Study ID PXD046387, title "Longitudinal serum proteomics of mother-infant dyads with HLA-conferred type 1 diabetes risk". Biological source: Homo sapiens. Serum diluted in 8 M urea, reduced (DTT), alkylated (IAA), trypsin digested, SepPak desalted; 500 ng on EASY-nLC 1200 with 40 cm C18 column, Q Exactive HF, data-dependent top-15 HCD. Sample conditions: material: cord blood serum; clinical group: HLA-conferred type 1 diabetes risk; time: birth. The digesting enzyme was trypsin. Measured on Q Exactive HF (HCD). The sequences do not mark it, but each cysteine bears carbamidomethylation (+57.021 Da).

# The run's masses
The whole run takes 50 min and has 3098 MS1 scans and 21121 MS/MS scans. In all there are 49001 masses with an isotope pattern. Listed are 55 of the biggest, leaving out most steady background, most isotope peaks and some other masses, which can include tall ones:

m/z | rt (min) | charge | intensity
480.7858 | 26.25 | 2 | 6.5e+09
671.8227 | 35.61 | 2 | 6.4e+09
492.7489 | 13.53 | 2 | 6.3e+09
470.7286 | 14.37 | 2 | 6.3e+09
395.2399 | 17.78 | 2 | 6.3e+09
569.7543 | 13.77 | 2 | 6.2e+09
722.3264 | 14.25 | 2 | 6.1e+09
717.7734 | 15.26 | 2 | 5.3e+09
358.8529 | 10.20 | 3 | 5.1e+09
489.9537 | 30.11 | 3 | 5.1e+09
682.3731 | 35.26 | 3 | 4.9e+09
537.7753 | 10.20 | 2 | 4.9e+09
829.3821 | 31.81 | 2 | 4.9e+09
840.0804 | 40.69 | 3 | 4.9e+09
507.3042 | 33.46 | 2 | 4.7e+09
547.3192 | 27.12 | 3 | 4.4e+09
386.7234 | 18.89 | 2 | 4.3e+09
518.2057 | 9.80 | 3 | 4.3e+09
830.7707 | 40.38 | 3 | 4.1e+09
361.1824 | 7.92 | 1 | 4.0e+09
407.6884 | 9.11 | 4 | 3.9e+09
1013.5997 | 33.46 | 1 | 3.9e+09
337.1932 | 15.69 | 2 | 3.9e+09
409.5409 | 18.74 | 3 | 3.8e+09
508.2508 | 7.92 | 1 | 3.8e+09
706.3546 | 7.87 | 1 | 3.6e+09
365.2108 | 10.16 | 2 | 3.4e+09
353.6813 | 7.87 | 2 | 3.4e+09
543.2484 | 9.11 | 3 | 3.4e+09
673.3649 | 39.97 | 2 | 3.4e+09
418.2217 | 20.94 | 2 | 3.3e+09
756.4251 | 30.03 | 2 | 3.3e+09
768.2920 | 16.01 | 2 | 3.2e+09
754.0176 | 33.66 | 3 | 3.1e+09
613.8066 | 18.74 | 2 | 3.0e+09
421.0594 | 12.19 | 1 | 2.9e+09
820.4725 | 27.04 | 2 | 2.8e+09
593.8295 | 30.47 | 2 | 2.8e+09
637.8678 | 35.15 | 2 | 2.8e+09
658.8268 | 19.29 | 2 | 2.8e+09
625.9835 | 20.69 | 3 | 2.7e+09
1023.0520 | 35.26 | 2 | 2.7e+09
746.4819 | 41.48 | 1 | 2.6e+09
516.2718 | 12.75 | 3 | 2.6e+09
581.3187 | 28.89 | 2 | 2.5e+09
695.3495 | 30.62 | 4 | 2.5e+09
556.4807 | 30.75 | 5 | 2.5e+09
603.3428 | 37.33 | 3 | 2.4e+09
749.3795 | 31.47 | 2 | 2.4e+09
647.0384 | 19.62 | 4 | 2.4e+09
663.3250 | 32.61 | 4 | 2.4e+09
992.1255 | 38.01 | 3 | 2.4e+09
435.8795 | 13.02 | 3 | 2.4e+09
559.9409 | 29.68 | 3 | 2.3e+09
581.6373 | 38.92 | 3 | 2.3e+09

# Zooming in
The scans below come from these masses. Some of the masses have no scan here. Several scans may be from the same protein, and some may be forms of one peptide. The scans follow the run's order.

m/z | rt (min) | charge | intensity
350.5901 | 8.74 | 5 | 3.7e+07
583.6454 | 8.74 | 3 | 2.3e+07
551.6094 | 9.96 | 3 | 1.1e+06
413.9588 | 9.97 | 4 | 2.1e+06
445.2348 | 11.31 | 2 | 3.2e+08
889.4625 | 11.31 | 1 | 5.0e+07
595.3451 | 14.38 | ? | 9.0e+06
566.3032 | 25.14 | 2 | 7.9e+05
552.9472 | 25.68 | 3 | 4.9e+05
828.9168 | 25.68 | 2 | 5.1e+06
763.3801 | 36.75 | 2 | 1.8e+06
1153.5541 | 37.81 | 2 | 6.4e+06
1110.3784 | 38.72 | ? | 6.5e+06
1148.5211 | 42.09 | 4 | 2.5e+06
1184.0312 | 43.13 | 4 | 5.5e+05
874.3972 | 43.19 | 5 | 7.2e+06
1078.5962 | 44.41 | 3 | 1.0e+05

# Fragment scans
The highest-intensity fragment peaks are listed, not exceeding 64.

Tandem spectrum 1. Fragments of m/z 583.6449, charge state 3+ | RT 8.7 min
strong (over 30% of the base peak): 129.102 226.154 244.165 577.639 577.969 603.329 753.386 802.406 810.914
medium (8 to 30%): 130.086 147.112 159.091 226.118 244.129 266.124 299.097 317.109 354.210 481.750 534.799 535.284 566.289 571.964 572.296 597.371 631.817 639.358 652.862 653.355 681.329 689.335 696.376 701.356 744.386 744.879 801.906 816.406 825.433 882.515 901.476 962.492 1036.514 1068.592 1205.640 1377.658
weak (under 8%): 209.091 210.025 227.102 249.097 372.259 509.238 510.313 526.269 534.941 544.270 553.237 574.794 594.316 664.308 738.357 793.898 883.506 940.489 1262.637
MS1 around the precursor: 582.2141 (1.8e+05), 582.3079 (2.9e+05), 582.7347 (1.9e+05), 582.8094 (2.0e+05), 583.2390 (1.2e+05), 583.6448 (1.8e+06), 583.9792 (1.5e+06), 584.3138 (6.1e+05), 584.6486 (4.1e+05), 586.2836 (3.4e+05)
Assignments: 147.112 (y1) | 244.165 (y2) | 372.259 (y3) | 597.371 (y5) | 882.515 (y7) | 1068.592 (y8) | 534.799 (y8(2+)) | 1205.640 (y9) | 603.329 (y9(2+)) | 652.862 (y10(2+)) | 696.376 (y11(2+)) | 810.914 (y13(2+)) | 244.129 (b2) | 544.270 (b5) | 681.329 (b6) | 1377.658 (b11) | 689.335 (b11(2+)) | 753.386 (b12(2+)) | 801.906 (b13(2+)) | 129.102 (y1-18) | 130.086 (y1-17) | 226.154 (y2-18) | 802.406 (y13-17(2+)) | 226.118 (b2-18) | 227.102 (b2-17) | 664.308 (b6-17) | 577.639 (precursor-18(3+)) | 577.969 (precursor-17(3+)) | 299.097 (DNS-18 internal) | 317.109 (DNS internal) | 354.210 (PQK internal) | 510.313 (RPQK internal) | 159.091 (imm. W)
Leading candidate: KDNSVHWERPQKPK
Confidence: 99%

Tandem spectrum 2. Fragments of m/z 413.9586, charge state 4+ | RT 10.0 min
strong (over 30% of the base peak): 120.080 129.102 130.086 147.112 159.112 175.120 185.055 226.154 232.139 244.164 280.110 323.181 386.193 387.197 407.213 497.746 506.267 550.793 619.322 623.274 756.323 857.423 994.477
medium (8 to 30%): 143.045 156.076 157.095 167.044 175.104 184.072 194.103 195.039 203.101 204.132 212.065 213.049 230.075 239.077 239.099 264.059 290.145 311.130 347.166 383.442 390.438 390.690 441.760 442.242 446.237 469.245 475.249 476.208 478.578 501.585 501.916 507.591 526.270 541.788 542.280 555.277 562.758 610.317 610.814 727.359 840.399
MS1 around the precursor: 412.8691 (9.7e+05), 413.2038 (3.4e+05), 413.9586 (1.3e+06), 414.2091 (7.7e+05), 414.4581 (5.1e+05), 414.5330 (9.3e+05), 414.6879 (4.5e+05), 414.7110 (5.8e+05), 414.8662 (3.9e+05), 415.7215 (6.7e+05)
Assignments: 147.112 (y1) | 244.164 (y2) | 441.760 (y7(2+)) | 550.793 (y8(2+)) | 619.322 (y9(2+)) | 446.237 (y10(3+)) | 475.249 (y11(3+)) | 230.075 (b2) | 129.102 (y1-18) | 130.086 (y1-17) | 226.154 (y2-18) | 541.788 (y8-18(2+)) | 542.280 (y8-17(2+)) | 610.317 (y9-18(2+)) | 610.814 (y9-17(2+)) | 212.065 (b2-18) | 213.049 (b2-17)
Leading candidate: DNSVHW(diox)ERPQKPK
Confidence: 90%

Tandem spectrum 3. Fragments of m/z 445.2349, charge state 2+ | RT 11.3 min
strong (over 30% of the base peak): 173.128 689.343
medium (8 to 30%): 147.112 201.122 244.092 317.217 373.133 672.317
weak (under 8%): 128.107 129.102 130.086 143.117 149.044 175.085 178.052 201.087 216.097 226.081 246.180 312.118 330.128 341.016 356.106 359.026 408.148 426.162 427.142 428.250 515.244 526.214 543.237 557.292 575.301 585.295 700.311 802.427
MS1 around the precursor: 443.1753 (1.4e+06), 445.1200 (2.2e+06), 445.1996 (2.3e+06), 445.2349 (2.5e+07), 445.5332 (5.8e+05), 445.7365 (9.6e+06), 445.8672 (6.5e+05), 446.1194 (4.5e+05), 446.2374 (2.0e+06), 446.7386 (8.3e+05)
Assignments: 147.112 (y1) | 246.180 (y2) | 317.217 (y3) | 575.301 (y5) | 689.343 (y6) | 802.427 (y7) | 201.122 (b2) | 129.102 (y1-18) | 130.086 (y1-17) | 428.250 (y4-18) | 557.292 (y5-18) | 672.317 (y6-17) | 173.128 (a2) | 201.087 (EA internal) | 216.097 (NE-28 internal) | 226.081 (NE-18 internal) | 244.092 (NE internal) | 312.118 (EEA-18 internal) | 330.128 (EEA internal) | 373.133 (NEE internal)
Leading candidate: SLNEEAVK
Confidence: 99%

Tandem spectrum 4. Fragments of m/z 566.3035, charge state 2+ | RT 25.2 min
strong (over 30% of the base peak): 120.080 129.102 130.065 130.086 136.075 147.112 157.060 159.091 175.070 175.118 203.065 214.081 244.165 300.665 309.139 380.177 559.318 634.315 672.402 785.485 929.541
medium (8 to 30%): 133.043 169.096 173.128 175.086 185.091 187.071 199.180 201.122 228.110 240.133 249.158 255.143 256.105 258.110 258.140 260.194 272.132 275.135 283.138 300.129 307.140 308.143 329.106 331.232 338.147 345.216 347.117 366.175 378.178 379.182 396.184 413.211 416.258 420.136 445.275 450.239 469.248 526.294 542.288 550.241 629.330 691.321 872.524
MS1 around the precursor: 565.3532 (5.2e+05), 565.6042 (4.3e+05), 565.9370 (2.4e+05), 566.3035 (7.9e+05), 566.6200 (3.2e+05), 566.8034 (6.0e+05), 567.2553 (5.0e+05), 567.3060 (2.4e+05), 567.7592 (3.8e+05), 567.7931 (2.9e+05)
Assignments: 147.112 (y1) | 260.194 (y2) | 331.232 (y3) | 445.275 (y4) | 559.318 (y5) | 672.402 (y6) | 785.485 (y7) | 872.524 (y8) | 929.541 (y9) | 203.065 (b2) | 347.117 (b4) | 129.102 (y1-18) | 130.086 (y1-17) | 542.288 (y5-17) | 329.106 (b4-18) | 175.070 (a2) | 300.129 (NNA internal) | 413.211 (LNNA internal)
Leading candidate: SS(fo)GSLLNNAIK
Confidence: 25%
Not ruled out: S(fo)SGSLLNNAIK, 25%; SSGS(fo)LLNNAIK, 25%; (fo)-SSGSLLNNAIK, 15%

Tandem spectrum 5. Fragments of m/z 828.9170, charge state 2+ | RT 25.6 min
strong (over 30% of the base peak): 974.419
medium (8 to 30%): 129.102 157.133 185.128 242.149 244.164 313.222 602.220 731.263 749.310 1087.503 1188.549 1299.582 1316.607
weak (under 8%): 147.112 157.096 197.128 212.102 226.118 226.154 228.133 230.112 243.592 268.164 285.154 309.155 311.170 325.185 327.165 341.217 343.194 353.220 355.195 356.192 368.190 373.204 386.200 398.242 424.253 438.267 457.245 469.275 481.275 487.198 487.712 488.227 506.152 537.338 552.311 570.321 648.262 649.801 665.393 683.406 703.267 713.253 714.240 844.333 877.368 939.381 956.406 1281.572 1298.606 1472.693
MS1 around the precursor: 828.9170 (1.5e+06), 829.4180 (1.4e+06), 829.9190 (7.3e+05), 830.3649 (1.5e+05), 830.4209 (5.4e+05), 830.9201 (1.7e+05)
Assignments: 147.112 (y1) | 244.164 (y2) | 373.204 (y3) | 488.227 (y4) | 648.262 (y5) | 749.310 (y6) | 877.368 (y7) | 974.419 (y8) | 487.712 (y8(2+)) | 1087.503 (y9) | 1188.549 (y10) | 1316.607 (y11) | 1472.693 (y13) | 185.128 (b2) | 242.149 (b3) | 341.217 (b4) | 469.275 (b5) | 570.321 (b6) | 683.406 (b7) | 129.102 (y1-18) | 226.154 (y2-18) | 355.195 (y3-18) | 956.406 (y8-18) | 1298.606 (y11-18) | 1299.582 (y11-17) | 649.801 (y11-18(2+)) | 552.311 (b6-18) | 665.393 (b7-18) | 157.133 (a2) | 313.222 (a4) | 157.096 (GV internal) | 212.102 (QT-18 internal) | 226.118 (PQ internal) | 228.133 (VQ internal) | 230.112 (QT internal) | 285.154 (GVQ internal) | 309.155 (PQT-18 internal) | 325.185 (QTL-18 internal) | 327.165 (PQT internal) | 343.194 (QTL internal) | 386.200 (GVQT internal) | 487.198 (PQTC internal) | 506.152 (TCDE internal) | 602.220 (PQTCD internal) | 731.263 (PQTCDE internal)
Leading candidate: ALGVQTLPQTCDEPK
Confidence: 99%

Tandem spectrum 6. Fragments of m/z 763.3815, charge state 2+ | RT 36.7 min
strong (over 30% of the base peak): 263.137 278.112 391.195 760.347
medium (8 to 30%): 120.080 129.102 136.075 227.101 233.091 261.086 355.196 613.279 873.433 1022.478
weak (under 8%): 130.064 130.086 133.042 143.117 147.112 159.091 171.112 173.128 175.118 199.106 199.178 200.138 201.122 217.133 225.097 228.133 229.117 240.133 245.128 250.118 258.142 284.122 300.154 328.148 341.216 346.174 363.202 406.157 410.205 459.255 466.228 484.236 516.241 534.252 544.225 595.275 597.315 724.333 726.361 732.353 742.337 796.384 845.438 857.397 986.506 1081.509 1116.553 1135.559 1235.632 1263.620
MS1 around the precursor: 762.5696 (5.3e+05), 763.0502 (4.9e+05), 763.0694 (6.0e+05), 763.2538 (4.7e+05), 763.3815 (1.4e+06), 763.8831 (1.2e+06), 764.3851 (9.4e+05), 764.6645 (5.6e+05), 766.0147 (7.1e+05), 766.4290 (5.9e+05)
Assignments: 263.137 (y2) | 410.205 (y3) | 796.384 (y6) | 1022.478 (y8) | 1135.559 (y9) | 278.112 (b2) | 391.195 (b3) | 1116.553 (b9) | 1263.620 (b10) | 245.128 (y2-18) | 261.086 (b2-17) | 250.118 (a2) | 363.202 (a3) | 1235.632 (a10) | 199.106 (PE-28 internal) | 200.138 (NI-28 internal) | 227.101 (PE internal) | 228.133 (NI internal) | 240.133 (EK-18 internal) | 258.142 (EK internal) | 341.216 (NIL internal) | 355.196 (PEK internal) | 406.157 (EEF internal) | 484.236 (PEKE internal) | 534.252 (KEEF internal) | 613.279 (PEKEE internal) | 760.347 (PEKEEF internal) | 120.080 (imm. F) | 136.075 (imm. Y)
Leading candidate: YNILPEKEEFPF
Confidence: 99%

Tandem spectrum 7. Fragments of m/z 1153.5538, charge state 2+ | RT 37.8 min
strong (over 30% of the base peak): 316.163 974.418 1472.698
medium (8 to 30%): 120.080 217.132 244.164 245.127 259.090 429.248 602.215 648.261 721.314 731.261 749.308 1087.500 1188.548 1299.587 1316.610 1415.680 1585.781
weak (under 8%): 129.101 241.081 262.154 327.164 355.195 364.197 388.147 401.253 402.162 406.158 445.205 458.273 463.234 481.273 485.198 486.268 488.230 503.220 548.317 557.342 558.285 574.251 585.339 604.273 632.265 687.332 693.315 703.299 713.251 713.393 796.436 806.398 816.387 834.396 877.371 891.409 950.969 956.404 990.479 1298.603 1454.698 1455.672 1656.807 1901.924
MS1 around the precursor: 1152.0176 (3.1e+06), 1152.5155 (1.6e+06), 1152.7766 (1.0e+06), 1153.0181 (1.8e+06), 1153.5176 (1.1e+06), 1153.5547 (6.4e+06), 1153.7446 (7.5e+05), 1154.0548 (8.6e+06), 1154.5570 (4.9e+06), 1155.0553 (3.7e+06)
Compared with scan 5, this peptide measures about 649.27 Da heavier. Recurring here: scan 5's y5, y6, y7, y8, y9, y10, y11 and y13. Moved by the same mass: that scan's b2 to 834.396 (b7 here), b3 to 891.409 (b8 here), b4 to 990.479 (b9 here).
Assignments: 244.164 (y2) | 488.230 (y4) | 648.261 (y5) | 749.308 (y6) | 877.371 (y7) | 974.418 (y8) | 1087.500 (y9) | 1188.548 (y10) | 1316.610 (y11) | 1415.680 (y12) | 1472.698 (y13) | 1585.781 (y14) | 1656.807 (y15) | 950.969 (y17(2+)) | 259.090 (b2) | 406.158 (b3) | 721.314 (b6) | 834.396 (b7) | 891.409 (b8) | 990.479 (b9) | 129.101 (y1-18) | 355.195 (y3-18) | 956.404 (y8-18) | 1298.603 (y11-18) | 1299.587 (y11-17) | 1454.698 (y13-18) | 1455.672 (y13-17) | 241.081 (b2-18) | 388.147 (b3-18) | 485.198 (b4-18) | 632.265 (b5-18) | 703.299 (b6-18) | 816.387 (b7-18) | 693.315 (a6) | 806.398 (a7) | 217.132 (FP-28 internal) | 245.127 (FP internal) | 316.163 (PFA internal) | 327.164 (PQT internal) | 429.248 (PFAL internal) | 463.234 (FPFA internal) | 486.268 (PFALG internal) | 585.339 (PFALGV internal) | 602.215 (PQTCD internal) | 731.261 (PQTCDE internal) | 120.080 (imm. F)
Leading candidate: EEFPFALGVQTLPQTCDEPK
Confidence: 99%

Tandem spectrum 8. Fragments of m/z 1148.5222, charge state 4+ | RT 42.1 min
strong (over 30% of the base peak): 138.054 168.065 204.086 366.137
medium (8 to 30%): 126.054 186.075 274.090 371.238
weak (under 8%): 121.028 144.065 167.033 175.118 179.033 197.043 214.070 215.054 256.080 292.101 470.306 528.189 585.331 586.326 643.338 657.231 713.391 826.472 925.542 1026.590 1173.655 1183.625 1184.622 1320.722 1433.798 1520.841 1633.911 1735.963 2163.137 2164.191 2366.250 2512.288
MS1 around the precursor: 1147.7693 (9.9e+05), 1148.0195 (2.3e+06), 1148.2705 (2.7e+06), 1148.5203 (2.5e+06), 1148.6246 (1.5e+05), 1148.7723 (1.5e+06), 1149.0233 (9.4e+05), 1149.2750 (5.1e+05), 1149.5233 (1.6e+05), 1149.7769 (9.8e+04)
Assignments: 175.118 (y1) | 371.238 (y3) | 470.306 (y4) | 585.331 (y5) | 713.391 (y6) | 826.472 (y7) | 925.542 (y8) | 1026.590 (y9) | 1173.655 (y10) | 1320.722 (y11) | 1433.798 (y12) | 1520.841 (y13) | 1633.911 (y14) | 643.338 (b6) | 138.054 (HexNAc fragment oxonium) | 144.065 (HexNAc fragment oxonium) | 168.065 (HexNAc-2H2O oxonium) | 186.075 (HexNAc-H2O oxonium) | 204.086 (HexNAc oxonium) | 366.137 (HexHexNAc oxonium) | 528.189 (Hex2HexNAc oxonium) | 1183.625 (Y1(2+)) | 2366.250 (Y1) | 2512.288 (Y1+Fuc)
Leading candidate: VSNQTLSLFFTVLQDVPVR, glycosylated (about 2426 Da of glycan, composition uncertain), taking the precursor as the M+2 isotope peak
Confidence: 90%

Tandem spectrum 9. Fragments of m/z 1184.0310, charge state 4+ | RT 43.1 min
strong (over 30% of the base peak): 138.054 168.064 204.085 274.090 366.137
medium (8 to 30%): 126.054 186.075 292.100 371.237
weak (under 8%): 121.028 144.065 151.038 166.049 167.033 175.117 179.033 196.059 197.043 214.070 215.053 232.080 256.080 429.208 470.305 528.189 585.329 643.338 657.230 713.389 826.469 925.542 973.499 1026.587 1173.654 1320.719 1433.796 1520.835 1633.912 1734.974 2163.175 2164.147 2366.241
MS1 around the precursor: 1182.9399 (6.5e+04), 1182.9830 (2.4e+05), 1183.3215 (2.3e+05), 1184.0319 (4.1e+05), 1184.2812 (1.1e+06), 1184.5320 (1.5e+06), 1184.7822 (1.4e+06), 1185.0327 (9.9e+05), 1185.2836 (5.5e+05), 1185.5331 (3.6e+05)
Assignments: 175.117 (y1) | 371.237 (y3) | 470.305 (y4) | 585.329 (y5) | 713.389 (y6) | 826.469 (y7) | 925.542 (y8) | 1026.587 (y9) | 1173.654 (y10) | 1320.719 (y11) | 1433.796 (y12) | 1520.835 (y13) | 1633.912 (y14) | 1734.974 (y15) | 429.208 (b4) | 643.338 (b6) | 973.499 (b9-17) | 138.054 (HexNAc fragment oxonium) | 144.065 (HexNAc fragment oxonium) | 168.064 (HexNAc-2H2O oxonium) | 186.075 (HexNAc-H2O oxonium) | 204.085 (HexNAc oxonium) | 274.090 (NeuAc-H2O oxonium) | 292.100 (NeuAc oxonium) | 366.137 (HexHexNAc oxonium) | 528.189 (Hex2HexNAc oxonium) | 657.230 (HexHexNAcNeuAc oxonium) | 2163.175 (Y0) | 2366.241 (Y1)
Leading candidate: VSN(HexNAc5Hex6NeuAc2)QTLSLFFTVLQDVPVR
Confidence: 90%

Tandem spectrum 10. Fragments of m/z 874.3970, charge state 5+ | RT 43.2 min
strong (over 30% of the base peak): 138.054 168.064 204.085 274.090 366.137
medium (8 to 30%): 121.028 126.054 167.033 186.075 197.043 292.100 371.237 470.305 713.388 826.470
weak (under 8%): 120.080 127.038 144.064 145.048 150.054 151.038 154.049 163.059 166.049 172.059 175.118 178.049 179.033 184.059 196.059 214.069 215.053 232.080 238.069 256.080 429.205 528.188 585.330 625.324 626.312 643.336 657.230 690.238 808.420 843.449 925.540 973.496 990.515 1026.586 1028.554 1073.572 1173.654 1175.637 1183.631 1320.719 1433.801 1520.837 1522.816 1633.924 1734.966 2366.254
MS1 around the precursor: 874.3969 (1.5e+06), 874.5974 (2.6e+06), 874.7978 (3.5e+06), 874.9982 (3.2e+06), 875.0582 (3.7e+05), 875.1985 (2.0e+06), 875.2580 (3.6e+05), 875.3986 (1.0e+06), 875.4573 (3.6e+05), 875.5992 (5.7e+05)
Assignments: nothing assigned
Leading candidate: no confident match

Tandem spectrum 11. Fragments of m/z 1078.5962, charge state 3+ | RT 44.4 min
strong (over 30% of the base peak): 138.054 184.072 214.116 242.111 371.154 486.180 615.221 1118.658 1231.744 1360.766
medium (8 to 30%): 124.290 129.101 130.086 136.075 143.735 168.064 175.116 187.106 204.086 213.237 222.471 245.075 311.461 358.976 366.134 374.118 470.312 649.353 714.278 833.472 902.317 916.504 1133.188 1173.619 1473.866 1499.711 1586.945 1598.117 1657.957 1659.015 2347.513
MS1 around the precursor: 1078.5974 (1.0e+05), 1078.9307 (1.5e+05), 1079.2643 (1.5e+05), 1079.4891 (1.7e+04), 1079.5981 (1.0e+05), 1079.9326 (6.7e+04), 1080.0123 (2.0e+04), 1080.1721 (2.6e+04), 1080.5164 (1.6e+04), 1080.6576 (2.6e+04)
Assignments: 175.116 (y1) | 1118.658 (y10) | 1231.744 (y11) | 1473.866 (y13) | 1586.945 (y14) | 242.111 (b3) | 371.154 (b4) | 486.180 (b5) | 615.221 (b6) | 214.116 (a3) | 245.075 (ED internal) | 374.118 (EDE internal) | 136.075 (imm. Y)
Leading candidate: (fo)-GGVEDEVTLSAYITIALLEIPLTVTHPVVR
Confidence: 40%

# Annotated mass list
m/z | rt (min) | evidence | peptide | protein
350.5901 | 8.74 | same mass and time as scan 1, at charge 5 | KDNSVHWERPQKPK | A2M
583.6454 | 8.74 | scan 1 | KDNSVHWERPQKPK | A2M
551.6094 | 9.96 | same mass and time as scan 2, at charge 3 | DNSVHW(diox)ERPQKPK | A2M
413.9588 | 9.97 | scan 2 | DNSVHW(diox)ERPQKPK | A2M
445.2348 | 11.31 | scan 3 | SLNEEAVK | A2M
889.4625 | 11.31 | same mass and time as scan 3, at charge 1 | SLNEEAVK | A2M
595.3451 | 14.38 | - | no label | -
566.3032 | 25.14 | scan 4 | SS(fo)GSLLNNAIK (site uncertain) | A2M (or a close relative)
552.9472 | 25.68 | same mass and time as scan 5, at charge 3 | ALGVQTLPQTCDEPK | A2M
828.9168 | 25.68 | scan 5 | ALGVQTLPQTCDEPK | A2M
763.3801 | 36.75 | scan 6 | YNILPEKEEFPF | A2M
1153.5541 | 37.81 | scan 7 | EEFPFALGVQTLPQTCDEPK | A2M
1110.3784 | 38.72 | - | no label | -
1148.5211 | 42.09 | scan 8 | VSNQTLSLFFTVLQDVPVR with an N-glycan of about 2426 Da, composition not settled, taking the precursor as the M+2 isotope peak | A2M
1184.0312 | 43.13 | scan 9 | VSN(HexNAc5Hex6NeuAc2)QTLSLFFTVLQDVPVR | A2M
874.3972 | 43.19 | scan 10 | no label | -
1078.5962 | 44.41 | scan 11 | (fo)-GGVEDEVTLSAYITIALLEIPLTVTHPVVR (only a guess) | A2M, if the peptide is right

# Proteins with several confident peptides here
- Scans 1, 2, 3, 4, 5, 6, 7, 8 and 9: 8 peptides of Alpha-2-macroglobulin (A2M, P01023). These scans cover residues 1082-1092, 1169-1190, 1330-1356 and 1422-1440 of its 1474 residues. 1 of the peptides could also come from a close relative. Scan 11 may belong here too.